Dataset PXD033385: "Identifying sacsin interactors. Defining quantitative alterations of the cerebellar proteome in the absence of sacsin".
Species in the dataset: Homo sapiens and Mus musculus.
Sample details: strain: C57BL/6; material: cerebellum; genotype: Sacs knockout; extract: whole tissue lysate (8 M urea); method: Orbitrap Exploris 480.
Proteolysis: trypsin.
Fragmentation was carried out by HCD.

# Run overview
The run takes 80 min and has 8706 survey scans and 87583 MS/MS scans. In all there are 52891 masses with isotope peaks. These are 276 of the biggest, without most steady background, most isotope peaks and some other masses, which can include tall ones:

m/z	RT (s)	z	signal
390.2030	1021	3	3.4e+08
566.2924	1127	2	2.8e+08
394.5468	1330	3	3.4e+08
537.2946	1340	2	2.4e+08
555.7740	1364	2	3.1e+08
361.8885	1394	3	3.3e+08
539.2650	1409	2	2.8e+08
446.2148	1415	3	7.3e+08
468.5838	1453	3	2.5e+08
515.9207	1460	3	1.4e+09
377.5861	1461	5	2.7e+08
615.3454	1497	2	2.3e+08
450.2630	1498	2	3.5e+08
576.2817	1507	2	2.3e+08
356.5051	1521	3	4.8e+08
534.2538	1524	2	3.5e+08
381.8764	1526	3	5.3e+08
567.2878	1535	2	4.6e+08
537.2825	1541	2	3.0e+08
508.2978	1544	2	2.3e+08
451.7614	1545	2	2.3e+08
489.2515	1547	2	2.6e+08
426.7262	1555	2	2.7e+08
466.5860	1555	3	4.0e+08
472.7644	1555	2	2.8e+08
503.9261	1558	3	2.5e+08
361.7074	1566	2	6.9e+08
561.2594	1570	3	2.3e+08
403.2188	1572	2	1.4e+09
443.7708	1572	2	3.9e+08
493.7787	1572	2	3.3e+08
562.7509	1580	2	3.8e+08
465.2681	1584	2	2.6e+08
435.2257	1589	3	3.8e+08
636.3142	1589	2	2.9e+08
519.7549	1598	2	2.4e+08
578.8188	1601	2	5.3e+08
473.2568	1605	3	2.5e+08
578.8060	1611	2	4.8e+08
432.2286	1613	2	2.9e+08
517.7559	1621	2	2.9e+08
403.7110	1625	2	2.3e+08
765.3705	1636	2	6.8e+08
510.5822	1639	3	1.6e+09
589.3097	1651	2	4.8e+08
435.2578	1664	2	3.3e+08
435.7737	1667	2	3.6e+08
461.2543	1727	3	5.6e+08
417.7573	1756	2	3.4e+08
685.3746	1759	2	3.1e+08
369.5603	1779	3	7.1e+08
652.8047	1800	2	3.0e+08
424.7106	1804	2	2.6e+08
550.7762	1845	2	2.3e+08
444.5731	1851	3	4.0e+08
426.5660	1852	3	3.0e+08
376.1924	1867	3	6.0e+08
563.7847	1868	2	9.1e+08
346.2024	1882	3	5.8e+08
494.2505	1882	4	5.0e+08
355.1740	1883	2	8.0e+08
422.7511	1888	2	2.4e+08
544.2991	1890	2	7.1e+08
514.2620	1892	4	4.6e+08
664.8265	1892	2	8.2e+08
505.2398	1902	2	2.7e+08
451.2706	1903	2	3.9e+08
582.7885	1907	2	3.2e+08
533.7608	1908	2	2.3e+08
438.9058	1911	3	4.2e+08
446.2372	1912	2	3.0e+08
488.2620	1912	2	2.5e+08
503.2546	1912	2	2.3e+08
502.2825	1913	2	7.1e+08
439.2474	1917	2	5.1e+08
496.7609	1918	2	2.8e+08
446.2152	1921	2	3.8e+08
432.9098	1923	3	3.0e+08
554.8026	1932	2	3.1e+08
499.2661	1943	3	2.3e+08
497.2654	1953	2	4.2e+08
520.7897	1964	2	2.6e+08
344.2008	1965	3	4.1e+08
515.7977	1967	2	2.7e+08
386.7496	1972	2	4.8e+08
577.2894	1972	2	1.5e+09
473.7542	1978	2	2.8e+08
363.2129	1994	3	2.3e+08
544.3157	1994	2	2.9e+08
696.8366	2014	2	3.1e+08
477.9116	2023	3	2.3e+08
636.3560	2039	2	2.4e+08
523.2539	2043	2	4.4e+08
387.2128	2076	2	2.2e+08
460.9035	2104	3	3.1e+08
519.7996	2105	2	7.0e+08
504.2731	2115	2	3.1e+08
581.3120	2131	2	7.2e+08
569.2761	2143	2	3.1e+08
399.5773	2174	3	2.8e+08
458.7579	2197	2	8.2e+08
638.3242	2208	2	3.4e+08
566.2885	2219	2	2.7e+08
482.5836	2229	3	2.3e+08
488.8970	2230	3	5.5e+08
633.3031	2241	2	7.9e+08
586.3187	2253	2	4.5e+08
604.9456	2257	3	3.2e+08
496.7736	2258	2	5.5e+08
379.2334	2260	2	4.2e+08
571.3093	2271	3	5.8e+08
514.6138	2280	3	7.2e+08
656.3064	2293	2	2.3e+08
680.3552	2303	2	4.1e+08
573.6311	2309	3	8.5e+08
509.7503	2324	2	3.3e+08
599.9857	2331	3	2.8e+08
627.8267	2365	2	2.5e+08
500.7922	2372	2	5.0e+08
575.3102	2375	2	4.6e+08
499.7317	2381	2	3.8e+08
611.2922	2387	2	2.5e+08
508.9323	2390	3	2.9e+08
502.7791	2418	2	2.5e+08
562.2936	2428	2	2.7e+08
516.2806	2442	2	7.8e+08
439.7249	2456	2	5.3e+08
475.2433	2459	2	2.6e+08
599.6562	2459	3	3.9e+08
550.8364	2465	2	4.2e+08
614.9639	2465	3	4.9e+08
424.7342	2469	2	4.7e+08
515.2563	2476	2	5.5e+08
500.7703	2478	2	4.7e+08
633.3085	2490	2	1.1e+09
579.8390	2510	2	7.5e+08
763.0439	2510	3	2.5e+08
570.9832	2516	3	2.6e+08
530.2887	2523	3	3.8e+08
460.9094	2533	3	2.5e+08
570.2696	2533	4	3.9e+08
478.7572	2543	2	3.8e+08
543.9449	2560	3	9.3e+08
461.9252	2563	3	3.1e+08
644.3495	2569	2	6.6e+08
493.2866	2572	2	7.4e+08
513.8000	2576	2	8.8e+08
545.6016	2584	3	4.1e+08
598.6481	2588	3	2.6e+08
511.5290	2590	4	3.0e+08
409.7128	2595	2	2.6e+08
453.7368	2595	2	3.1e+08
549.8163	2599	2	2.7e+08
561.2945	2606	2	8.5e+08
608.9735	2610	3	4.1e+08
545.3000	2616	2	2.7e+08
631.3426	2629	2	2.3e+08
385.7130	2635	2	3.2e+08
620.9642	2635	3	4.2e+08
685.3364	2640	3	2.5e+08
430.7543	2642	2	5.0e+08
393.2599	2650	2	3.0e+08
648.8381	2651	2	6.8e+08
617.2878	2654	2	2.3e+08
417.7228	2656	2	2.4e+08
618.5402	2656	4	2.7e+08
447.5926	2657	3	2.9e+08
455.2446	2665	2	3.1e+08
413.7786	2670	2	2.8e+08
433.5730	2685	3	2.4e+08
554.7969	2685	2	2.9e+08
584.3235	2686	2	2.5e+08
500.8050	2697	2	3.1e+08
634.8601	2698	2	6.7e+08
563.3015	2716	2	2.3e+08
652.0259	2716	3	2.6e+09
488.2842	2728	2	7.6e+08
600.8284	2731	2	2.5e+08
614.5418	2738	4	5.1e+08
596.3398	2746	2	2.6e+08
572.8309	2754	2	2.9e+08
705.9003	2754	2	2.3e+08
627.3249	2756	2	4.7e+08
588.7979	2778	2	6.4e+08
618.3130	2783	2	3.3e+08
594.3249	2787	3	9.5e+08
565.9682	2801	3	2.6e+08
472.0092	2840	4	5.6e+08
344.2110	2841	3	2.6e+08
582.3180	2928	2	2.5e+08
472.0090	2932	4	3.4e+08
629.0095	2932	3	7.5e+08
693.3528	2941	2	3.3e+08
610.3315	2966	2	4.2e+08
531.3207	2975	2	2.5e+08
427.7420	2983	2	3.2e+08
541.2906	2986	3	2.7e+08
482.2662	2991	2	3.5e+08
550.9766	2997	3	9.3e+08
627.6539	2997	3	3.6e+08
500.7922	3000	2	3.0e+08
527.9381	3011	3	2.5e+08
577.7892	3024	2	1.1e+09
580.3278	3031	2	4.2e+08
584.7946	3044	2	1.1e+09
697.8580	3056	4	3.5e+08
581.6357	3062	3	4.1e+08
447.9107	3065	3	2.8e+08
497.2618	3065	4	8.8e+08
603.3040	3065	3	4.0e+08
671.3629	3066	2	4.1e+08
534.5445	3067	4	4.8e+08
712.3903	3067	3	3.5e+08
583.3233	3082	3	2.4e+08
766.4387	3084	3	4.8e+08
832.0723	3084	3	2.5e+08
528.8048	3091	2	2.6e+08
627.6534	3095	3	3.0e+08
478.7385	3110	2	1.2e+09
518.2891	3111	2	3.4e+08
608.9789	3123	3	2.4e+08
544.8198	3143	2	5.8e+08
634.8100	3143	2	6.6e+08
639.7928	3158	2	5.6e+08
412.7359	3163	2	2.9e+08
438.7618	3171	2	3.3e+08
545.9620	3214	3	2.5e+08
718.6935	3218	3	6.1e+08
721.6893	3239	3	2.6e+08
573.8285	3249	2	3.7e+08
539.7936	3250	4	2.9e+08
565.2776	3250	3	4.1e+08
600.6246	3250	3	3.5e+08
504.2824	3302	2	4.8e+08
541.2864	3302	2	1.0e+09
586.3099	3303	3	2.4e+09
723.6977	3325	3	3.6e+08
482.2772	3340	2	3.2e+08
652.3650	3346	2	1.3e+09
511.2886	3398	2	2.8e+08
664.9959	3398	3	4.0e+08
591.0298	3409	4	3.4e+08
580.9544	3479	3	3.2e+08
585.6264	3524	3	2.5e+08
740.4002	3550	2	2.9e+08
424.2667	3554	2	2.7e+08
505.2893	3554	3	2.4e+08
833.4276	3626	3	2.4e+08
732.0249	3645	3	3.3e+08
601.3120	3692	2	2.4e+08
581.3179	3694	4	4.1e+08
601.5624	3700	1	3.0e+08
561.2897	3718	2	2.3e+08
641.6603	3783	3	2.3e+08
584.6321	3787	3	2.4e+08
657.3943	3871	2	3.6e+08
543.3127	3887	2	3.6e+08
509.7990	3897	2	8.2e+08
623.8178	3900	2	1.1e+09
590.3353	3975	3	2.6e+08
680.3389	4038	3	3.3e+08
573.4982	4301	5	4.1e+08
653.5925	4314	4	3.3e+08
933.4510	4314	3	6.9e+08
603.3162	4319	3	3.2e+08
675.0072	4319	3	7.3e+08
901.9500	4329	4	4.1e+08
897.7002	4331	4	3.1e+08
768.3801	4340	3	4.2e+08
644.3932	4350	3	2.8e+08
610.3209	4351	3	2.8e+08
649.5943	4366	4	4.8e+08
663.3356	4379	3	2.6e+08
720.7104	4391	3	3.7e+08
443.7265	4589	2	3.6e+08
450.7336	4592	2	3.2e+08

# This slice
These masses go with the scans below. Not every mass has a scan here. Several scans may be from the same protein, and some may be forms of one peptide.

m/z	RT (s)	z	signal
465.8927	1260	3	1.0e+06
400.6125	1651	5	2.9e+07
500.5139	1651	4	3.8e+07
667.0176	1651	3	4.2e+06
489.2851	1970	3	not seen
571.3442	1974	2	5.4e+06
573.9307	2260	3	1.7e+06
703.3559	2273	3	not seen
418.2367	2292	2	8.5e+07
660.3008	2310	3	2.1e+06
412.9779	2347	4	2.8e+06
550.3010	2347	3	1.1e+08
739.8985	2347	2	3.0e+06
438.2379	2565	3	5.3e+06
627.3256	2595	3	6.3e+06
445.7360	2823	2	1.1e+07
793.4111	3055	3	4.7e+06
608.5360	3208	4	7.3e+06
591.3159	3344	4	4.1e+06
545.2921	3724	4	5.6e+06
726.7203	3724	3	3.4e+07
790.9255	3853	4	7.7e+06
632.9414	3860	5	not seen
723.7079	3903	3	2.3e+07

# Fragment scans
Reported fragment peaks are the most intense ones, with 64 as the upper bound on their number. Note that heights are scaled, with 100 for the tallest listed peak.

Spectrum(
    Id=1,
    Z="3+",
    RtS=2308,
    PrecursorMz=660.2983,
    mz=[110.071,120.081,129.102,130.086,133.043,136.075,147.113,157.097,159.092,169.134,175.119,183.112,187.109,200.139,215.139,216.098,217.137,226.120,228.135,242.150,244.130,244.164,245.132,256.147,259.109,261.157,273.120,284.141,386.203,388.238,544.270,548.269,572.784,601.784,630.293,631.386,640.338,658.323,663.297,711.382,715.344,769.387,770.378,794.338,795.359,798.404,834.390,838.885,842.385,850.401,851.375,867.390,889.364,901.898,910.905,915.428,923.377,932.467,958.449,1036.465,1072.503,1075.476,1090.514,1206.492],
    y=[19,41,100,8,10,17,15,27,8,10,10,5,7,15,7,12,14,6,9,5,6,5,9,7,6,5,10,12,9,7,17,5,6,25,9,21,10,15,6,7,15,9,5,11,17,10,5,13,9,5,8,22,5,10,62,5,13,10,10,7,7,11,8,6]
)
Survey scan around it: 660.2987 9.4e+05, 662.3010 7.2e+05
Possible identities: no peptide assigned

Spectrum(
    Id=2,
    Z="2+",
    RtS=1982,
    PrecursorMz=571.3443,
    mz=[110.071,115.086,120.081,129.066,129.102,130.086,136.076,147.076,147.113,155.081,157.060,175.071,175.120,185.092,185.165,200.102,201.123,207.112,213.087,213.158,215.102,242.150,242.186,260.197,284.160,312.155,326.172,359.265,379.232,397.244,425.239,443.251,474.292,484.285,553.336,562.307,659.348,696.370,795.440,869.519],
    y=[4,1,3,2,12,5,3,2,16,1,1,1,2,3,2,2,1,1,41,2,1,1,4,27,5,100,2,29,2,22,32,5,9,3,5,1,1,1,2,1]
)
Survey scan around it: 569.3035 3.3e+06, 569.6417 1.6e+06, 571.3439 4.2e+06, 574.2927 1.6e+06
Possible identities:
1) SLPVSALDVLK 0.99
Annotated peaks: 147.113 = y(1); 260.197 = y(2); 359.265 = y(3); 474.292 = y(4); 201.123 = b(2); 397.244 = b(4); 129.102 = y(1)-H2O; 130.086 = y(1)-NH3; 242.186 = y(2)-H2O; 379.232 = b(4)-H2O; 284.160 = int. PVS

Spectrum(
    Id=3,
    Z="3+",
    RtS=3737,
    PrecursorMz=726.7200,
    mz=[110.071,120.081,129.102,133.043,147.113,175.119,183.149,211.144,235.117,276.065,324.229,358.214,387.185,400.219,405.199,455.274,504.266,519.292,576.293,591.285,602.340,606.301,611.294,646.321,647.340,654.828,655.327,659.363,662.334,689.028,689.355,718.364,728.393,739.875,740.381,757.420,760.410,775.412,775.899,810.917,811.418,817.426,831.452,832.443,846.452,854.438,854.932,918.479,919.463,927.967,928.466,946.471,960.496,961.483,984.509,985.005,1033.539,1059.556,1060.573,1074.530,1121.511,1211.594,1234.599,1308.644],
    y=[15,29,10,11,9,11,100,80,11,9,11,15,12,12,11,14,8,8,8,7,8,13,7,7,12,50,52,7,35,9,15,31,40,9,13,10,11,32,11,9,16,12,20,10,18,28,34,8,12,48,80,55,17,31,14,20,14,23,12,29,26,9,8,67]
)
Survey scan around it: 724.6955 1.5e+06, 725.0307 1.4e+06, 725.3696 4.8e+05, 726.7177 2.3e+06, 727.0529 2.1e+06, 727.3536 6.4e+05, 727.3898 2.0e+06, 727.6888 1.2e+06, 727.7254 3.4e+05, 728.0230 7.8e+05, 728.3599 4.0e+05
Possible identities:
1) IPIFSAAGLPHNEIAAQIC(cam)R 0.99
Annotated peaks: 175.119 = y(1); 576.293 = y(4); 718.364 = y(6); 831.452 = y(7); 960.496 = y(8); 1074.530 = y(9); 1211.594 = y(10); 606.301 = y(10)++; 1308.644 = y(11); 654.828 = y(11)++; 739.875 = y(13)++; 810.917 = y(15)++; 854.438 = y(16)++; 927.967 = y(17)++; 984.509 = y(18)++; 689.028 = y(19)+++; 211.144 = b(2); 324.229 = b(3); 757.420 = b(8); 646.321 = y(11)-NH3++; 919.463 = y(17)-NH3++; 183.149 = a(2); 235.117 = int. PH; 358.214 = int. PIF; 591.285 = int. PHNEI; 110.071 = imm. H; 120.081 = imm. F; 133.043 = imm. C(cam); 655.327 = y(11)++ isotope; 740.381 = y(13)++ isotope; 811.418 = y(15)++ isotope; 854.932 = y(16)++ isotope; 928.466 = y(17)++ isotope; 985.005 = y(18)++ isotope
Probable second peptide in the scan: RAVQFGTGELC(cam)DAISAVEEK, charge 3, m/z 727.35; its peaks: 147.113 = y(1); 405.199 = y(3); 455.274 = b(4); 504.266 = y(4); 602.340 = b(5); 659.363 = b(6); 662.334 = y(6); 760.410 = b(7); 817.426 = b(8); 846.452 = y(8); 946.471 = b(9); 961.483 = y(9); 1059.556 = b(10); 1121.511 = y(10); 1234.599 = y(11)

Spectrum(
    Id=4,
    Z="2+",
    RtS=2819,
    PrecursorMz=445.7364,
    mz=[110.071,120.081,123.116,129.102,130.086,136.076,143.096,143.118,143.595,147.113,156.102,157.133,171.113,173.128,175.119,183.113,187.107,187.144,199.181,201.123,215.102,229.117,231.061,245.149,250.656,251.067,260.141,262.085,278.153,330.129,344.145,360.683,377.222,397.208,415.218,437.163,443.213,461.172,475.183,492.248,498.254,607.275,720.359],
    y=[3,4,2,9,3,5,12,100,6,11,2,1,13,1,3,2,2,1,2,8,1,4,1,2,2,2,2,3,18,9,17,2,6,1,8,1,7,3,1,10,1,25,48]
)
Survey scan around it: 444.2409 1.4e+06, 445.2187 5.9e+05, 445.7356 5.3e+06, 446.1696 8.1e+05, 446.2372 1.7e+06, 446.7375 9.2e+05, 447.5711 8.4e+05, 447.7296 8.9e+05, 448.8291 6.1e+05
Possible identities:
1) GIIDDVMK 0.99
Annotated peaks: 147.113 = y(1); 278.153 = y(2); 377.222 = y(3); 492.248 = y(4); 607.275 = y(5); 720.359 = y(6); 360.683 = y(6)++; 171.113 = b(2); 129.102 = y(1)-H2O; 130.086 = y(1)-NH3; 260.141 = y(2)-H2O; 143.118 = a(2); 187.107 = int. DV-CO; 201.123 = int. ID-CO; 215.102 = int. DV; 229.117 = int. ID; 231.061 = int. DD; 330.129 = int. DDV; 344.145 = int. IDD; 443.213 = int. IDDV; 461.172 = int. DDVM

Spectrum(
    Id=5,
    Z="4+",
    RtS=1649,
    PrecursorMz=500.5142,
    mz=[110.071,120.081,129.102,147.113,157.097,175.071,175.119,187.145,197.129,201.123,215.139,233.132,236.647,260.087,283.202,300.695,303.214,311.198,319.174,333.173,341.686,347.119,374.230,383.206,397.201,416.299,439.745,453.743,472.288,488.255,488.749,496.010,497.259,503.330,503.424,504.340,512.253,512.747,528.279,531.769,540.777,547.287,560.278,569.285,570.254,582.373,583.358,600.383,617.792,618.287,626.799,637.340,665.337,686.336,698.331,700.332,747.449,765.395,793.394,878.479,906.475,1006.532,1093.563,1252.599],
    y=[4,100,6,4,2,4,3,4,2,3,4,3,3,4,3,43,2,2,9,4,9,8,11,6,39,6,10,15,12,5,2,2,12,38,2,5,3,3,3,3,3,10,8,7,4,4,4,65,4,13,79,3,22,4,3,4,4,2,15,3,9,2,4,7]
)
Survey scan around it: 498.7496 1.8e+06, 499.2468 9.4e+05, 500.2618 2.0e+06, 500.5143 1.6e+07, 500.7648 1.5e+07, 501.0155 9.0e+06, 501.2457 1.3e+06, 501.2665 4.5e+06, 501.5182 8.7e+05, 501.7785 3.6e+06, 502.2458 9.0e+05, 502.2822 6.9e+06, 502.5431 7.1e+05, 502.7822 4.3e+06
Possible identities:
1) IEREHQISSGDFPSLRK 0.99
Annotated peaks: 147.113 = y(1); 303.214 = y(2); 416.299 = y(3); 503.330 = y(4); 600.383 = y(5); 300.695 = y(5)++; 747.449 = y(6); 374.230 = y(6)++; 1006.532 = y(9); 1093.563 = y(10); 547.287 = y(10)++; 528.279 = b(4); 665.337 = b(5); 333.173 = b(5)++; 793.394 = b(6); 397.201 = b(6)++; 906.475 = b(7); 453.743 = b(7)++; 497.259 = b(8)++; 540.777 = b(9)++; 569.285 = b(10)++; 1252.599 = b(11); 626.799 = b(11)++; 700.332 = b(12)++; 129.102 = y(1)-H2O; 582.373 = y(5)-H2O; 583.358 = y(5)-NH3; 488.255 = b(8)-H2O++; 488.749 = b(8)-NH3++; 531.769 = b(9)-H2O++; 560.278 = b(10)-H2O++; 617.792 = b(11)-H2O++; 618.287 = b(11)-NH3++; 215.139 = a(2); 637.340 = a(5); 765.395 = a(6); 878.479 = a(7); 496.010 = p-H2O++++; 175.071 = int. SS; 201.123 = int. IS; 260.087 = int. SGD; 347.119 = int. SSGD; 110.071 = imm. H; 120.081 = imm. F

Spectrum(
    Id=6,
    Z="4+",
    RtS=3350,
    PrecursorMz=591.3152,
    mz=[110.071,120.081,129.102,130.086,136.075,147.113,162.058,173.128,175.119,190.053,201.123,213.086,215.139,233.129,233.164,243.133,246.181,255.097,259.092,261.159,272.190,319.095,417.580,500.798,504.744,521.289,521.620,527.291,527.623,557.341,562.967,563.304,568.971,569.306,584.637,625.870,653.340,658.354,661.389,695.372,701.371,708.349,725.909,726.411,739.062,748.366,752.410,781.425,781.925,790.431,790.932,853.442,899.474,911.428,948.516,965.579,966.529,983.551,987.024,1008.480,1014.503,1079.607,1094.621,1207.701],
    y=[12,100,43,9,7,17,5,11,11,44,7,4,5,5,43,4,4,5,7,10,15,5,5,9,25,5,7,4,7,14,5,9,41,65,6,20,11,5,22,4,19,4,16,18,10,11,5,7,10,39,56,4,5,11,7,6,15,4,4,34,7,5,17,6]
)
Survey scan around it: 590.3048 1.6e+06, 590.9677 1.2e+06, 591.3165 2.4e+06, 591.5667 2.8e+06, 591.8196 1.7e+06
Possible identities:
1) FLEEEVRPLLKPYGNEMAVK 0.90
Annotated peaks: 147.113 = y(1); 246.181 = y(2); 748.366 = y(7); 911.428 = y(8); 1008.480 = y(9); 504.744 = y(9)++; 987.024 = y(17)++; 658.354 = y(17)+++; 701.371 = y(18)+++; 739.062 = y(19)+++; 261.159 = b(2); 726.411 = b(12)++; 129.102 = y(1)-H2O; 130.086 = y(1)-NH3; 233.164 = a(2); 120.081 = imm. F; 136.075 = imm. Y

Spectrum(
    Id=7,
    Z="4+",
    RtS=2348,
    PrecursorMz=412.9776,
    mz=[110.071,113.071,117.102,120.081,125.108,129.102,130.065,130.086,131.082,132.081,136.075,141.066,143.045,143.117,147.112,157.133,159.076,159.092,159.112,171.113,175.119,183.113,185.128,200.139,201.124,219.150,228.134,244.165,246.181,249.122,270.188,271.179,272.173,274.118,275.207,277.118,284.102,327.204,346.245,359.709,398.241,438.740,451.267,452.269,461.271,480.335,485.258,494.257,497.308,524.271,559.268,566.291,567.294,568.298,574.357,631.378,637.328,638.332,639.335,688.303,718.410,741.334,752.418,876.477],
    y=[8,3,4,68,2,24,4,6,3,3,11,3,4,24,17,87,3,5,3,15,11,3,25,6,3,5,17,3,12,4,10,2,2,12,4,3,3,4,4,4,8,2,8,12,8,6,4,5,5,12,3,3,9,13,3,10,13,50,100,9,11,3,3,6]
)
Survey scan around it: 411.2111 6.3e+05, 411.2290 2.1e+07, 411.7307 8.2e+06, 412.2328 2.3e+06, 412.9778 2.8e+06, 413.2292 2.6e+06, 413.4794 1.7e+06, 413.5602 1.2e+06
Possible identities:
1) AVVQVFEGTSGIDAKK 0.99
Annotated peaks: 147.112 = y(1); 275.207 = y(2); 346.245 = y(3); 461.271 = y(4); 574.357 = y(5); 631.378 = y(6); 718.410 = y(7); 359.709 = y(7)++; 876.477 = y(9); 438.740 = y(9)++; 171.113 = b(2); 398.241 = b(4); 497.308 = b(5); 129.102 = y(1)-H2O; 130.086 = y(1)-NH3; 494.257 = y(10)-H2O++; 143.117 = a(2); 327.204 = int. VVQ; 120.081 = imm. F

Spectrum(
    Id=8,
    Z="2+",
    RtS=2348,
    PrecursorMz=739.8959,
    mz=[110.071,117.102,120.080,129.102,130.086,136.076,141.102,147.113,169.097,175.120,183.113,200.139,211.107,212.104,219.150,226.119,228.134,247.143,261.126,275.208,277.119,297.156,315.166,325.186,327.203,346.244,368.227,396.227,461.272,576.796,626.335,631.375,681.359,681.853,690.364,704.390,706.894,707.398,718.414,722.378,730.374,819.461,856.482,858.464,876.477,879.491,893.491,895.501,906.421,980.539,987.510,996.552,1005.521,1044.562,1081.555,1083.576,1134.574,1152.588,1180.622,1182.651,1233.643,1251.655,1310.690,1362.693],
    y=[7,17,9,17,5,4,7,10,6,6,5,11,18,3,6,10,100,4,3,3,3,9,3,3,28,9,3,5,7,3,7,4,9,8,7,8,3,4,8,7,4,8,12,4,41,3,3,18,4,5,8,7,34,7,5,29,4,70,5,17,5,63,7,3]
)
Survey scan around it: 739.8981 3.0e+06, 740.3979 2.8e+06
Compared with scan 7, the neutral mass is about 170.10 Da lighter. The two peak together, so the shorter may have broken off the longer in the ion source. Shared peaks include that scan's y(1), y(2), y(3), y(4), y(6), y(7) and y(9). Moved by the same mass: that scan's b(4) to 228.134 (b(2) here), b(5) to 327.203 (b(3) here).
Possible identities:
1) VQVFEGTSGIDAKK 0.99
Annotated peaks: 147.113 = y(1); 275.208 = y(2); 346.244 = y(3); 461.272 = y(4); 631.375 = y(6); 718.414 = y(7); 819.461 = y(8); 876.477 = y(9); 1005.521 = y(10); 1152.588 = y(11); 576.796 = y(11)++; 1251.655 = y(12); 626.335 = y(12)++; 690.364 = y(13)++; 228.134 = b(2); 327.203 = b(3); 129.102 = y(1)-H2O; 130.086 = y(1)-NH3; 858.464 = y(9)-H2O; 987.510 = y(10)-H2O; 1134.574 = y(11)-H2O; 1233.643 = y(12)-H2O; 1362.693 = y(13)-NH3; 681.359 = y(13)-H2O++; 681.853 = y(13)-NH3++; 211.107 = b(2)-NH3; 200.139 = a(2); 219.150 = int. VF-CO; 247.143 = int. VF; 277.119 = int. FE; 315.166 = int. DAK; 120.080 = imm. F

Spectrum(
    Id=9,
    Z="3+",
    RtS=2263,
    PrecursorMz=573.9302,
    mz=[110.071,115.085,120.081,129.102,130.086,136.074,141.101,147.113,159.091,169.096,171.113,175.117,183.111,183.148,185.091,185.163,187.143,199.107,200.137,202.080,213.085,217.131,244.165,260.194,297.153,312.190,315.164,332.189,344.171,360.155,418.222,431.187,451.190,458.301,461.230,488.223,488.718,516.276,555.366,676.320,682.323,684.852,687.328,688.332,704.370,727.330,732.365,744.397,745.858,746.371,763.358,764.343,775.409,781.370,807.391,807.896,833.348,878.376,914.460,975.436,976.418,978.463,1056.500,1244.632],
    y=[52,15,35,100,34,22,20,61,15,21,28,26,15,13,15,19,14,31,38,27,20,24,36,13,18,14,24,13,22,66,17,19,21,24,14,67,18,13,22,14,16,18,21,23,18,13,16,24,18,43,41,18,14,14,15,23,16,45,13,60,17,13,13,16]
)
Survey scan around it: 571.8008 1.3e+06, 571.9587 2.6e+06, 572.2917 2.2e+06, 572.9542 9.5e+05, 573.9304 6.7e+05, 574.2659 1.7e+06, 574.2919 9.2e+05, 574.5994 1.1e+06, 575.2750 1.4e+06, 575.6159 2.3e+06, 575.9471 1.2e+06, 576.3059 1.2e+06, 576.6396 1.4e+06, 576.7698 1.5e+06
Possible identities:
1) NSLPFDAPDSSQEGQK 0.99
Annotated peaks: 147.113 = y(1); 332.189 = y(3); 461.230 = y(4); 676.320 = y(6); 763.358 = y(7); 878.376 = y(8); 975.436 = y(9); 488.223 = y(9)++; 202.080 = b(2); 315.164 = b(3); 129.102 = y(1)-H2O; 130.086 = y(1)-NH3; 431.187 = y(8)-NH3++; 297.153 = b(3)-H2O; 727.330 = b(7)-H2O; 360.155 = int. PFD; 120.081 = imm. F

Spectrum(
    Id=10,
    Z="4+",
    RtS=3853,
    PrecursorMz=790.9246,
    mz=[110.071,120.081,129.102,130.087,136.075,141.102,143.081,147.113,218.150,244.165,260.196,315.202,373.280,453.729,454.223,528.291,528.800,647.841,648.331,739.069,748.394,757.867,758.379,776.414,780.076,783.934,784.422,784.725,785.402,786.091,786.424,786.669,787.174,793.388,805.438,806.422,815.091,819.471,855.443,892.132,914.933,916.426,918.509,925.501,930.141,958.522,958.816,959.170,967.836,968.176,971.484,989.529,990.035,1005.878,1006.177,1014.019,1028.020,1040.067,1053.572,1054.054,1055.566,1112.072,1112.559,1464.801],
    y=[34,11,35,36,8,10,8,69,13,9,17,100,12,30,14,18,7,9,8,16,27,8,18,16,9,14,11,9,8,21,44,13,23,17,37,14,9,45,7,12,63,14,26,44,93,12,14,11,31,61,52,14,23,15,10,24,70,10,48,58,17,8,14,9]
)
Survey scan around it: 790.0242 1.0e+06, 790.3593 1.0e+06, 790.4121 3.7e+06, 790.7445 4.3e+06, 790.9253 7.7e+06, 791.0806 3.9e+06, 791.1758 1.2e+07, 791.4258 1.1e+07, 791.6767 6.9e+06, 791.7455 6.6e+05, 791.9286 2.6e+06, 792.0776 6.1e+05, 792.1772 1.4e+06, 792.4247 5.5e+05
Possible identities:
1) IREILAETIREELAPDQQHLSTEDLIK 0.90
Annotated peaks: 147.113 = y(1); 260.196 = y(2); 373.280 = y(3); 805.438 = y(7); 918.509 = y(8); 1055.566 = y(9); 528.291 = y(9)++; 783.934 = b(13)++; 819.471 = b(14)++; 925.501 = b(16)++; 989.529 = b(17)++; 1053.572 = b(18)++; 748.394 = b(19)+++; 786.091 = b(20)+++; 815.091 = b(21)+++; 930.141 = b(24)+++; 967.836 = b(25)+++; 129.102 = y(1)-H2O; 130.087 = y(1)-NH3; 647.841 = y(11)-NH3++; 786.424 = p-H2O++++; 786.669 = p-NH3++++; 110.071 = imm. H; 968.176 = b(25)+++ isotope; 990.035 = b(17)++ isotope

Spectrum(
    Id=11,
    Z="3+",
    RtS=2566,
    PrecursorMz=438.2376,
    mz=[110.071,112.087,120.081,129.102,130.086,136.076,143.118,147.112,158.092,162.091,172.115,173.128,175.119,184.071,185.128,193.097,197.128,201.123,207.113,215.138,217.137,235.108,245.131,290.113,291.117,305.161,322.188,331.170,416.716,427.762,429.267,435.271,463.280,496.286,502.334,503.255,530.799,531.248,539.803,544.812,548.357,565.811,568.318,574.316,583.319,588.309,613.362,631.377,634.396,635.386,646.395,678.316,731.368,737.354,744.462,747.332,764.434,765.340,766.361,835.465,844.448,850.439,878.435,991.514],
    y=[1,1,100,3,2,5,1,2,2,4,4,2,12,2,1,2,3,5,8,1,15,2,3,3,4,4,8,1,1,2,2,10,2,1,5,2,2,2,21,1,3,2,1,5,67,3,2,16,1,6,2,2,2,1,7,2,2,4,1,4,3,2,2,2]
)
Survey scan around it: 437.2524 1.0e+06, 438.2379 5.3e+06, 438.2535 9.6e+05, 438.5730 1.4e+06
Possible identities:
1) FSSRAESLIFR 0.99
Annotated peaks: 175.119 = y(1); 322.188 = y(2); 435.271 = y(3); 548.357 = y(4); 635.386 = y(5); 764.434 = y(6); 835.465 = y(7); 496.286 = y(8)++; 539.803 = y(9)++; 583.319 = y(10)++; 235.108 = b(2); 678.316 = b(6); 878.435 = b(8); 991.514 = b(9); 158.092 = y(1)-NH3; 305.161 = y(2)-NH3; 530.799 = y(9)-H2O++; 574.316 = y(10)-H2O++; 207.113 = a(2); 850.439 = a(8); 173.128 = int. SL-CO; 201.123 = int. SL; 331.170 = int. SSR; 112.087 = imm. R-NH3; 120.081 = imm. F
Probable second peptide in the scan: MLETILR, charge 2, m/z 438.25; its peaks: 245.131 = b(2); 502.334 = y(4); 588.309 = b(5); 631.377 = y(5); 744.462 = y(6)

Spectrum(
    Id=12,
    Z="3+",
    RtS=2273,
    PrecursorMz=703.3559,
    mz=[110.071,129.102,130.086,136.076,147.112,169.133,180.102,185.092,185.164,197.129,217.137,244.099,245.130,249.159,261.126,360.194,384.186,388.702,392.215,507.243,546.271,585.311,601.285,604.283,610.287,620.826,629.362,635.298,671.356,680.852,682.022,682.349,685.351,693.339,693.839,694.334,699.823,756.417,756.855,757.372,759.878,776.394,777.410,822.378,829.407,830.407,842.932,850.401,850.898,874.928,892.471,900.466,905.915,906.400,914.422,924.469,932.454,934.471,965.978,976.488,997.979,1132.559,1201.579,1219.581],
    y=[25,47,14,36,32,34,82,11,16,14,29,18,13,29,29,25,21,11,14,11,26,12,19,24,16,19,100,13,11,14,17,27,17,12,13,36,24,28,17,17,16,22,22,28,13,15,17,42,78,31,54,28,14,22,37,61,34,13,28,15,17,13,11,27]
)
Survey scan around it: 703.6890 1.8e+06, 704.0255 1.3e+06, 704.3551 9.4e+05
Possible identities:
1) LM(ox)VMVRQEESLM(ox)PSQAVK 0.99
Annotated peaks: 147.112 = y(1); 629.362 = y(6); 776.394 = y(7); 388.702 = y(7)++; 759.878 = y(13)++; 874.928 = y(15)++; 924.469 = y(16)++; 997.979 = y(17)++; 261.126 = b(2); 360.194 = b(3); 1132.559 = b(9); 1219.581 = b(10); 610.287 = b(10)++; 129.102 = y(1)-H2O; 130.086 = y(1)-NH3; 842.932 = y(15)-CH4SO++; 892.471 = y(16)-CH4SO++; 197.129 = b(2)-CH4SO; 1201.579 = b(10)-H2O; 601.285 = b(10)-H2O++; 682.022 = p-CH4SO+++; 384.186 = int. PSQA

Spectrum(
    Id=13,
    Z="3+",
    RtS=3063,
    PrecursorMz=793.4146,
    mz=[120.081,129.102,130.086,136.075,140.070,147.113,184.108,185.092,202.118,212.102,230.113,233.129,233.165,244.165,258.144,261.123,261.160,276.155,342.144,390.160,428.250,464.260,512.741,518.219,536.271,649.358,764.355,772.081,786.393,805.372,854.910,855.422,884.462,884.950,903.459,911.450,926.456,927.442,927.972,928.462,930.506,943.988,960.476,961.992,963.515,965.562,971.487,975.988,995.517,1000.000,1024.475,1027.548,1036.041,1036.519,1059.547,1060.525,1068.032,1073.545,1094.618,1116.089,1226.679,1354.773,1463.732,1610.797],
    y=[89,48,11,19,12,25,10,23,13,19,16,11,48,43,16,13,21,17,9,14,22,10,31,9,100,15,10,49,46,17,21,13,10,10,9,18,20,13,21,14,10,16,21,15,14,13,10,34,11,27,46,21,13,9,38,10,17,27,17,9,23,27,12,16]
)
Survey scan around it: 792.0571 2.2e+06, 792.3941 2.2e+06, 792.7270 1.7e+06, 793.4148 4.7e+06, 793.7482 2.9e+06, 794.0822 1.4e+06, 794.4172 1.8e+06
Against scan 6, this peptide measures about 15.99 Da heavier. Recurring here: that scan's b(2) and y(1). Shifted by that mass, divided by the ion's charge: scan 6's y(7) to 764.355, y(9) to 1024.475, y(9)++ to 512.741.
Possible identities:
1) FLEEEVRPLLKPYGNEM(ox)AVK 0.99
Annotated peaks: 147.113 = y(1); 764.355 = y(7); 1024.475 = y(9); 512.741 = y(9)++; 930.506 = y(16)++; 1059.547 = y(18)++; 1116.089 = y(19)++; 261.160 = b(2); 903.459 = b(7); 1226.679 = b(10); 1354.773 = b(11); 129.102 = y(1)-H2O; 130.086 = y(1)-NH3; 960.476 = y(9)-CH4SO; 1027.548 = y(18)-CH4SO++; 233.165 = a(2); 772.081 = p-CH4SO+++; 120.081 = imm. F; 136.075 = imm. Y

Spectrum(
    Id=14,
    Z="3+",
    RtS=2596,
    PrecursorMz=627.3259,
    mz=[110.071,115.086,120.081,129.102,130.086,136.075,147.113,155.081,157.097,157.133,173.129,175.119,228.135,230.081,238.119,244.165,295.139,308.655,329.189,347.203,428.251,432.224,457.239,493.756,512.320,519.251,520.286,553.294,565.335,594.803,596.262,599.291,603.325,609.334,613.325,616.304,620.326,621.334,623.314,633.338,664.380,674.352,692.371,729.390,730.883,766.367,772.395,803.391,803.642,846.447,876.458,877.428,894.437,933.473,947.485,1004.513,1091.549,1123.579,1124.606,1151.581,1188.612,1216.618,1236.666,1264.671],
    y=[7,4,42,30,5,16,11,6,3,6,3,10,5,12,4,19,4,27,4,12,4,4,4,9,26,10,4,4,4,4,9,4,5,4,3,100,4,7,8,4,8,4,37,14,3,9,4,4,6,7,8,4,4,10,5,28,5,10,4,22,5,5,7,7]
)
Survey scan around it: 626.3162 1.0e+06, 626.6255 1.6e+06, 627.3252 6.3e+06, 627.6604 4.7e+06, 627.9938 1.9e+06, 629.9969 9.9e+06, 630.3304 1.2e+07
Possible identities:
1) RTYVTAPGTGFLPGDTAR 0.99
Annotated peaks: 175.119 = y(1); 347.203 = y(3); 519.251 = y(5); 616.304 = y(6); 308.655 = y(6)++; 729.390 = y(7); 876.458 = y(8); 933.473 = y(9); 1091.549 = y(11); 594.803 = y(12)++; 520.286 = b(4); 621.334 = b(5); 692.371 = b(6); 846.447 = b(8); 947.485 = b(9); 1004.513 = b(10); 1151.581 = b(11); 1264.671 = b(12); 329.189 = y(3)-H2O; 803.391 = y(16)-NH3++; 603.325 = b(5)-H2O; 772.395 = b(7)-NH3; 493.756 = b(10)-H2O++; 664.380 = a(6); 1236.666 = a(12); 155.081 = int. PG; 120.081 = imm. F; 136.075 = imm. Y

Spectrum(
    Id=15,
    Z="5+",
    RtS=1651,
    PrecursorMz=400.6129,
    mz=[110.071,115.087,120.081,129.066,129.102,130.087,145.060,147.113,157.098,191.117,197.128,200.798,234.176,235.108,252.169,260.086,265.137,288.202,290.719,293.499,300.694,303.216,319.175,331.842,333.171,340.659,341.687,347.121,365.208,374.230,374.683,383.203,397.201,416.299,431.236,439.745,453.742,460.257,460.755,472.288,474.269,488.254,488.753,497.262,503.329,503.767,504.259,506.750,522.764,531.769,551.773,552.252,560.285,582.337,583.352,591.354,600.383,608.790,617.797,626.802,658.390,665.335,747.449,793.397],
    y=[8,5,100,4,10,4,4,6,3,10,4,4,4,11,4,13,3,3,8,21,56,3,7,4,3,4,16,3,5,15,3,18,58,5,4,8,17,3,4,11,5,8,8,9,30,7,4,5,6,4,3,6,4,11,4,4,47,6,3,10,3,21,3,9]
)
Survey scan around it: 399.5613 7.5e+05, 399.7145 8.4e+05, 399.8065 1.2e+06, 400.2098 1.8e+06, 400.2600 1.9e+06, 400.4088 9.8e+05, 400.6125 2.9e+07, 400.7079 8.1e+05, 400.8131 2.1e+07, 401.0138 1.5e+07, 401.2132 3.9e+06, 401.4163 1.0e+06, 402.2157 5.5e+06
The same neutral mass as scan 5, at another charge and at about the same time. Recurring here: that scan's y(1), y(2), y(3), y(4), y(5), y(5)++, y(6) and y(6)++.
Possible identities:
1) IEREHQISSGDFPSLRK 0.99
Annotated peaks: 147.113 = y(1); 303.216 = y(2); 416.299 = y(3); 503.329 = y(4); 252.169 = y(4)++; 600.383 = y(5); 300.694 = y(5)++; 200.798 = y(5)+++; 747.449 = y(6); 374.230 = y(6)++; 460.257 = y(8)++; 503.767 = y(9)++; 665.335 = b(5); 333.171 = b(5)++; 793.397 = b(6); 397.201 = b(6)++; 265.137 = b(6)+++; 453.742 = b(7)++; 497.262 = b(8)++; 331.842 = b(8)+++; 626.802 = b(11)++; 129.102 = y(1)-H2O; 130.087 = y(1)-NH3; 583.352 = y(5)-NH3; 191.117 = b(3)-H2O++; 488.254 = b(8)-H2O++; 488.753 = b(8)-NH3++; 531.769 = b(9)-H2O++; 560.285 = b(10)-H2O++; 617.797 = b(11)-H2O++; 145.060 = int. SG; 260.086 = int. SGD; 347.121 = int. SSGD; 552.252 = int. EREH; 110.071 = imm. H; 120.081 = imm. F

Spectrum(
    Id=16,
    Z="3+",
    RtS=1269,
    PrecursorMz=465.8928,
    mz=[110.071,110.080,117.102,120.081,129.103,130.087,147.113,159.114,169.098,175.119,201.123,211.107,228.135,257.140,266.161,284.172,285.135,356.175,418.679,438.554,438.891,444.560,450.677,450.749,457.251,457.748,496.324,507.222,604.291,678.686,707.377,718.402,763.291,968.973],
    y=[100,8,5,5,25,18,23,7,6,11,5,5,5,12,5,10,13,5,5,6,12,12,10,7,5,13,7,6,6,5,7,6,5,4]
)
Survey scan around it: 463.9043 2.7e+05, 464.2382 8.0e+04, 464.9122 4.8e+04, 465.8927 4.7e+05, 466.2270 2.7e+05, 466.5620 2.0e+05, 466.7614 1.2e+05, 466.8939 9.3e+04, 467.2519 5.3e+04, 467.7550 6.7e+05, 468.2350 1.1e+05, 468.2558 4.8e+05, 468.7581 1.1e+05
Possible identities:
1) HFAMEM(ox)HIVHK 0.50
2) HFAM(ox)EMHIVHK 0.45
Annotated peaks, assuming the first: 147.113 = y(1); 284.172 = y(2); 496.324 = y(4); 285.135 = b(2); 356.175 = b(3); 763.291 = b(6); 450.677 = b(7)++; 507.222 = b(8)++; 129.103 = y(1)-H2O; 130.087 = y(1)-NH3; 266.161 = y(2)-H2O; 257.140 = a(2); 444.560 = p-CH4SO+++; 110.071 = imm. H; 120.081 = imm. F

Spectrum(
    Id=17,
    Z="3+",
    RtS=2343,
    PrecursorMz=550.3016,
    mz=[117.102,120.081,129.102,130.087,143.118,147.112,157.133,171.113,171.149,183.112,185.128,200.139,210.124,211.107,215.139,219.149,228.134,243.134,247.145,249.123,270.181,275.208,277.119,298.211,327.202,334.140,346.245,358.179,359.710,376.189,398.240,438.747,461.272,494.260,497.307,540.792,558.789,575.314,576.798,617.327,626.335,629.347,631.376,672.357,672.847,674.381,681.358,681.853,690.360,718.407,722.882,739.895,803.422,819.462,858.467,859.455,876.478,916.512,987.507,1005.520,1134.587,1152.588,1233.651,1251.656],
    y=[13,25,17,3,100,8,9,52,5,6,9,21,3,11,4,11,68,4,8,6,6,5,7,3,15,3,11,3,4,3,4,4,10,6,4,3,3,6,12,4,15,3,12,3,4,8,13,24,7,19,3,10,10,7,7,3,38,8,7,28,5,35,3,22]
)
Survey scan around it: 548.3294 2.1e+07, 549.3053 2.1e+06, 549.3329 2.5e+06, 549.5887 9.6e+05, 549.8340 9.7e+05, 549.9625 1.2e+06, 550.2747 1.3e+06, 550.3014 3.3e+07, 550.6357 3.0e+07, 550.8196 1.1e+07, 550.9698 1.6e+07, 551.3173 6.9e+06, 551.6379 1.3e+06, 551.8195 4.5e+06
The same neutral mass as scan 7, at another charge and at about the same time. Recurring here: that scan's y(2), y(3), y(4), y(6), y(7), y(7)++, y(9) and y(9)++.
Possible identities:
1) AVVQVFEGTSGIDAKK 0.99
Annotated peaks: 147.112 = y(1); 275.208 = y(2); 346.245 = y(3); 461.272 = y(4); 631.376 = y(6); 718.407 = y(7); 359.710 = y(7)++; 819.462 = y(8); 876.478 = y(9); 438.747 = y(9)++; 1005.520 = y(10); 1152.588 = y(11); 576.798 = y(11)++; 1251.656 = y(12); 626.335 = y(12)++; 690.360 = y(13)++; 739.895 = y(14)++; 171.113 = b(2); 270.181 = b(3); 398.240 = b(4); 497.307 = b(5); 129.102 = y(1)-H2O; 130.087 = y(1)-NH3; 858.467 = y(9)-H2O; 859.455 = y(9)-NH3; 987.507 = y(10)-H2O; 494.260 = y(10)-H2O++; 1134.587 = y(11)-H2O; 1233.651 = y(12)-H2O; 617.327 = y(12)-H2O++; 681.358 = y(13)-H2O++; 681.853 = y(13)-NH3++; 143.118 = a(2); 200.139 = int. AK; 219.149 = int. VF-CO; 228.134 = int. VQ; 247.145 = int. VF; 249.123 = int. FE-CO; 277.119 = int. FE; 327.202 = int. VVQ; 334.140 = int. FEG; 358.179 = int. VFE-H2O; 376.189 = int. VFE; 120.081 = imm. F
Probable second peptide in the scan: ALLEVVQSGGK, charge 2, m/z 550.82; its peaks: 185.128 = b(2); 298.211 = b(3); 575.314 = y(6); 674.381 = y(7); 803.422 = y(8); 916.512 = y(9)

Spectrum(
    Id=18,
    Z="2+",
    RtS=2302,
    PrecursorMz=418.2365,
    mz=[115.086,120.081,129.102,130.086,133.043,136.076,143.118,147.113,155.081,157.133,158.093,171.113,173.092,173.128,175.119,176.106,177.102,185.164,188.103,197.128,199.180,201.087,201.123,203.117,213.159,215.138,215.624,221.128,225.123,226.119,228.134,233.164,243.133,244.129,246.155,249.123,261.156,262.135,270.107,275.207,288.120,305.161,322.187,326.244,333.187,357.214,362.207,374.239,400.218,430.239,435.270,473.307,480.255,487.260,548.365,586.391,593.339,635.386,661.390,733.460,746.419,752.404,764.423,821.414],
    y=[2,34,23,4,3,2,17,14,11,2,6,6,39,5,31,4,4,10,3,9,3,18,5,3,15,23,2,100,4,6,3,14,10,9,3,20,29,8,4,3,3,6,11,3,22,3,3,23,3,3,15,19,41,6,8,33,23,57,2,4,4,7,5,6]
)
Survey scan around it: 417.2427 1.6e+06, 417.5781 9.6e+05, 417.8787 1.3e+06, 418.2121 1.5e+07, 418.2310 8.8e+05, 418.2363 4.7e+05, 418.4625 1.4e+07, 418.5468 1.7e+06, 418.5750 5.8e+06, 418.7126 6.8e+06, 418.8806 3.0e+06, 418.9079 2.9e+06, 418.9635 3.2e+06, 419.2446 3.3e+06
Compared with scan 11, this peptide measures about 477.23 Da lighter. Shared peaks include that scan's y(1), y(2), y(3), y(5) and y(6). Shifted by that mass: that scan's b(6) to 201.087 (b(2) here).
Possible identities:
1) AESLIFR 0.98
Annotated peaks: 175.119 = y(1); 322.187 = y(2); 435.270 = y(3); 635.386 = y(5); 764.423 = y(6); 201.087 = b(2); 288.120 = b(3); 158.093 = y(1)-NH3; 305.161 = y(2)-NH3; 746.419 = y(6)-H2O; 270.107 = b(3)-H2O; 173.092 = a(2); 120.081 = imm. F

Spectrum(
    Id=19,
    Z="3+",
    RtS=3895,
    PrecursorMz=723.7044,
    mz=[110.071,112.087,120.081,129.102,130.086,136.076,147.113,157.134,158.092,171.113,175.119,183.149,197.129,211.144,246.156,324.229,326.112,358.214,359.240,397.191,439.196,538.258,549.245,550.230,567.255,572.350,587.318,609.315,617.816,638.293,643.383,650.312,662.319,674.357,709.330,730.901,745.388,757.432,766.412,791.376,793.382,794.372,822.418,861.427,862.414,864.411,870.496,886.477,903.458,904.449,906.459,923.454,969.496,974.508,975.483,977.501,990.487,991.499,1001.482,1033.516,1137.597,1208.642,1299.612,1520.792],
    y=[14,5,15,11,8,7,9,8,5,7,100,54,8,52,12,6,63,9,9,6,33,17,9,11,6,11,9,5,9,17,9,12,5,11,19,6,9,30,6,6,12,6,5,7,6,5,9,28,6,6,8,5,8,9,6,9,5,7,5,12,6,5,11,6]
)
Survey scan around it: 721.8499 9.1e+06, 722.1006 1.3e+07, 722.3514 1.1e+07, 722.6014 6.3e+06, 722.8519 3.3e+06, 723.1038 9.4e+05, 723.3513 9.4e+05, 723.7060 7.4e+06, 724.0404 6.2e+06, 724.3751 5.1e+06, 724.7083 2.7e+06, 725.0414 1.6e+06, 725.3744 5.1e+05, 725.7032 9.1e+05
Against scan 3, this peptide measures about 9.05 Da lighter. The peaks in common include scan 3's b(2), b(3), b(8) and y(1). Moved by the same mass, divided by the ion's charge: scan 3's y(4) to 567.255, y(6) to 709.330, y(7) to 822.418, y(11) to 1299.612, y(11)++ to 650.312.
Possible identities:
1) IPIFSAAGLPHNEIAAQIC(triox)R 0.90
Annotated peaks: 175.119 = y(1); 326.112 = y(2); 439.196 = y(3); 567.255 = y(4); 638.293 = y(5); 709.330 = y(6); 822.418 = y(7); 1299.612 = y(11); 650.312 = y(11)++; 923.454 = y(17)++; 211.144 = b(2); 324.229 = b(3); 757.432 = b(8); 870.496 = b(9); 674.357 = b(13)++; 730.901 = b(14)++; 766.412 = b(15)++; 158.092 = y(1)-NH3; 549.245 = y(4)-H2O; 550.230 = y(4)-NH3; 183.149 = a(2); 171.113 = int. GL; 358.214 = int. PIF; 587.318 = int. PIFSAA; 110.071 = imm. H; 112.087 = imm. R-NH3; 120.081 = imm. F

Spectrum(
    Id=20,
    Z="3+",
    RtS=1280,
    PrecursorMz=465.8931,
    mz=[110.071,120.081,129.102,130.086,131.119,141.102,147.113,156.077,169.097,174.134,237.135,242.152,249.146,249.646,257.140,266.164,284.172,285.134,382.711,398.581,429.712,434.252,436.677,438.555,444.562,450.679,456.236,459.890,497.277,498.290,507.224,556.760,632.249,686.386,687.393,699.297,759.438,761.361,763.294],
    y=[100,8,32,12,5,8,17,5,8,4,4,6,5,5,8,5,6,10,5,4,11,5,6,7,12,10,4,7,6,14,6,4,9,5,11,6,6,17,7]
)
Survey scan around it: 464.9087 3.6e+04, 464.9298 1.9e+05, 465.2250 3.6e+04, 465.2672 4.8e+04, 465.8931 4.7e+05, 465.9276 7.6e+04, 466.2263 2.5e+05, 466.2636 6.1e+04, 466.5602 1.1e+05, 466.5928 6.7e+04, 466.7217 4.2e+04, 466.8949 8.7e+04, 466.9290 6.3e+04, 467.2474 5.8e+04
Possible identities:
1) HFAM(ox)EMHIVHK 0.90
2) HFAMEM(ox)HIVHK 0.10
Annotated peaks, assuming the first: 147.113 = y(1); 284.172 = y(2); 382.711 = y(6)++; 285.134 = b(2); 632.249 = b(5); 763.294 = b(6); 450.679 = b(7)++; 507.224 = b(8)++; 556.760 = b(9)++; 129.102 = y(1)-H2O; 130.086 = y(1)-NH3; 266.164 = y(2)-H2O; 699.297 = b(6)-CH4SO; 257.140 = a(2); 444.562 = p-CH4SO+++; 459.890 = p-H2O+++; 237.135 = int. VH; 110.071 = imm. H; 120.081 = imm. F

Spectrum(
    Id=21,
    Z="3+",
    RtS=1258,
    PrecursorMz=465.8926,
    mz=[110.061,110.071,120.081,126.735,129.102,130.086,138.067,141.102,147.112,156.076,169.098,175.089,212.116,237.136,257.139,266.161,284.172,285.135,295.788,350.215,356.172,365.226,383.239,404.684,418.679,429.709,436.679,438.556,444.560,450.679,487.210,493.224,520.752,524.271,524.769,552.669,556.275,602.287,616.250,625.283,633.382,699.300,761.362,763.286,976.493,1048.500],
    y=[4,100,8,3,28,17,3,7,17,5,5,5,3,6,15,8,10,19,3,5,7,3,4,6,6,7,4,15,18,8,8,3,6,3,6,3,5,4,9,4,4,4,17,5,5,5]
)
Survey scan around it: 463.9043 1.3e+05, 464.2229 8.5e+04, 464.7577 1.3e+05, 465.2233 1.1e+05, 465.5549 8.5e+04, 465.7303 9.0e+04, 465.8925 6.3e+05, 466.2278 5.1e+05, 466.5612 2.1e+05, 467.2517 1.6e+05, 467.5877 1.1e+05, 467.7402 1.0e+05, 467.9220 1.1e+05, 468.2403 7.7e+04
The same precursor as scan 20 and at about the same time. A modification may sit on another residue here, which would move the fragments between the two sites. The peaks in common include scan 20's b(2), b(6), b(7)++, y(1) and y(2).
Possible identities:
1) HFAMEM(ox)HIVHK 0.98
Annotated peaks: 147.112 = y(1); 284.172 = y(2); 383.239 = y(3); 633.382 = y(5); 520.752 = y(8)++; 556.275 = y(9)++; 285.135 = b(2); 356.172 = b(3); 487.210 = b(4); 616.250 = b(5); 763.286 = b(6); 450.679 = b(7)++; 625.283 = b(10)++; 129.102 = y(1)-H2O; 130.086 = y(1)-NH3; 266.161 = y(2)-H2O; 524.271 = y(9)-CH4SO++; 1048.500 = b(9)-CH4SO; 257.139 = a(2); 444.560 = p-CH4SO+++; 237.136 = int. VH; 110.071 = imm. H; 120.081 = imm. F

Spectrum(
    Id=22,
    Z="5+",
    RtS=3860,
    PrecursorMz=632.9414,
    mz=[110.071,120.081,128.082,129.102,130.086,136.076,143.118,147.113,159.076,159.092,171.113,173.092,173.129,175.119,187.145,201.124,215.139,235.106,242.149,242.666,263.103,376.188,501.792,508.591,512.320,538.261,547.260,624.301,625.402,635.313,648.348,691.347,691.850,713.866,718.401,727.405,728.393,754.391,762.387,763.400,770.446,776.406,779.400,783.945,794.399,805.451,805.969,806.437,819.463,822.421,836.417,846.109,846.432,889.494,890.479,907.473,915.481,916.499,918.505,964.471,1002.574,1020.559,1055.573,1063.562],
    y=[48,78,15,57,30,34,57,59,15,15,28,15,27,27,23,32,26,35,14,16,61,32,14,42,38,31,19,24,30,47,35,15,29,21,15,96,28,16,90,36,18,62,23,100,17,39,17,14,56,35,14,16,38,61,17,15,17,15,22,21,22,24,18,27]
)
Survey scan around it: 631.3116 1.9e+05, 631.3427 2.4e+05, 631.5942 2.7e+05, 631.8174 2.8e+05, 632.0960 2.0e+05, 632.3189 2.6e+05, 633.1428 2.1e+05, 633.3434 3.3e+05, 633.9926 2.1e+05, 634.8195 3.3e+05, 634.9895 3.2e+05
Same neutral mass as scan 10, in a different charge state and at about the same time. Shared peaks include that scan's b(13)++, b(14)++, y(1), y(8) and y(9).
Possible identities:
1) IREILAETIREELAPDQQHLSTEDLIK 0.99
Annotated peaks: 147.113 = y(1); 187.145 = y(3)++; 718.401 = y(6); 918.505 = y(8); 1055.573 = y(9); 713.866 = y(12)++; 762.387 = y(13)++; 508.591 = y(13)+++; 779.400 = y(20)+++; 822.421 = y(21)+++; 846.109 = y(22)+++; 512.320 = b(4); 625.402 = b(5); 727.405 = b(12)++; 783.945 = b(13)++; 819.463 = b(14)++; 129.102 = y(1)-H2O; 130.086 = y(1)-NH3; 916.499 = b(16)-H2O++; 110.071 = imm. H
Probable second peptide in the scan: DFLLQQTMLR, charge 2, m/z 632.84; its peaks: 175.119 = y(1); 263.103 = b(2); 376.188 = b(3); 648.348 = y(5); 776.406 = y(6); 846.432 = b(7); 889.494 = y(7); 1002.574 = y(8)

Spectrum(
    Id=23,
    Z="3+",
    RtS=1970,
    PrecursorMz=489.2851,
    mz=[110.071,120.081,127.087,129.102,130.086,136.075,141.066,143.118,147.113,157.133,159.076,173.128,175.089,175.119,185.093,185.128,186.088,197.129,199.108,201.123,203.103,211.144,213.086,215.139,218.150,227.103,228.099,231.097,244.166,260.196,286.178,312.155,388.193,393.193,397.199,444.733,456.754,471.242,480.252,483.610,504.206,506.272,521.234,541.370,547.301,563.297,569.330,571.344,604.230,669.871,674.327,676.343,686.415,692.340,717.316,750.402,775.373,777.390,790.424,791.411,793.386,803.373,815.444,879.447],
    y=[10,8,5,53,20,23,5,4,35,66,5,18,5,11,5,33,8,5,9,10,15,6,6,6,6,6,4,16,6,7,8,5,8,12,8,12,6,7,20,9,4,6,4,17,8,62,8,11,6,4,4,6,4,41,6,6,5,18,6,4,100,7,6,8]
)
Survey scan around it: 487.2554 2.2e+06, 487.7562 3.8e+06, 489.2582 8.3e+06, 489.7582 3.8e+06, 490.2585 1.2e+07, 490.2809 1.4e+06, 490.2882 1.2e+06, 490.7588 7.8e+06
Possible identities:
1) KYNDIYKPLLAK 0.90
Annotated peaks: 147.113 = y(1); 218.150 = y(2); 541.370 = y(5); 521.234 = b(4); 129.102 = y(1)-H2O; 130.086 = y(1)-NH3; 201.123 = y(2)-NH3; 388.193 = b(3)-H2O; 504.206 = b(4)-NH3; 483.610 = p-NH3+++; 136.075 = imm. Y

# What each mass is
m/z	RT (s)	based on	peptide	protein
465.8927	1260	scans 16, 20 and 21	HFAMEM(ox)HIVHK	Ca4
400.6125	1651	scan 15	IEREHQISSGDFPSLRK	Ehd1
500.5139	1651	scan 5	IEREHQISSGDFPSLRK	Ehd1
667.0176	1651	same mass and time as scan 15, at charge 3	IEREHQISSGDFPSLRK	Ehd1
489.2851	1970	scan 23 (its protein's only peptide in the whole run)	KYNDIYKPLLAK	Nap1l5 (rests on one peptide)
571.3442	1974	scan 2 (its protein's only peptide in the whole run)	SLPVSALDVLK	Mto1 (rests on one peptide)
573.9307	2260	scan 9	NSLPFDAPDSSQEGQK	Hycc2
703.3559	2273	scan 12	LM(ox)VMVRQEESLM(ox)PSQAVK	Ehd1
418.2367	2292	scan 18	AESLIFR	Mtap
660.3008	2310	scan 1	unassigned	-
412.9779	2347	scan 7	AVVQVFEGTSGIDAKK	Atp6v1b2
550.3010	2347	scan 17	AVVQVFEGTSGIDAKK	Atp6v1b2
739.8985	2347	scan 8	VQVFEGTSGIDAKK	Atp6v1b2
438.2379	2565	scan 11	FSSRAESLIFR	Mtap
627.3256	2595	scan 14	RTYVTAPGTGFLPGDTAR	Osgep
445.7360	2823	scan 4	GIIDDVMK	Cep76
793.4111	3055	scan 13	FLEEEVRPLLKPYGNEM(ox)AVK	Adsl
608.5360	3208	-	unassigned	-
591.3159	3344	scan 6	FLEEEVRPLLKPYGNEMAVK	Adsl
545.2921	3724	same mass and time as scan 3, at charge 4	IPIFSAAGLPHNEIAAQIC(cam)R	Atp6v1b2 (or a close relative)
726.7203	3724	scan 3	IPIFSAAGLPHNEIAAQIC(cam)R	Atp6v1b2 (or a close relative)
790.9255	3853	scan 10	IREILAETIREELAPDQQHLSTEDLIK	Cep76
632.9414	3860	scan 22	IREILAETIREELAPDQQHLSTEDLIK	Cep76
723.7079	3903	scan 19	IPIFSAAGLPHNEIAAQIC(triox)R	Atp6v1b2 (or a close relative)

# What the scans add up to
- Scans 3, 7, 8, 17 and 19: 3 peptides of V-type proton ATPase subunit B, brain isoform (Atp6v1b2, P62814). These scans cover residues 94-109 and 189-208 of its 511 residues. 1 of the peptides could also come from a close relative.
- Scans 4, 10 and 22: 2 peptides of Centrosomal protein of 76 kDa (Cep76, Q0VEJ0). These scans cover residues 28-54 and 60-67 of its 659 residues.
- Scans 5, 12 and 15: 2 peptides of EH domain-containing protein 1 (Ehd1, Q9WVK4). These scans cover residues 342-358 and 393-410 of its 534 residues.
- Scans 11 and 18: 2 peptides of S-methyl-5'-thioadenosine phosphorylase (Mtap, Q9CQ65). These scans cover residues 177-187 of its 283 residues.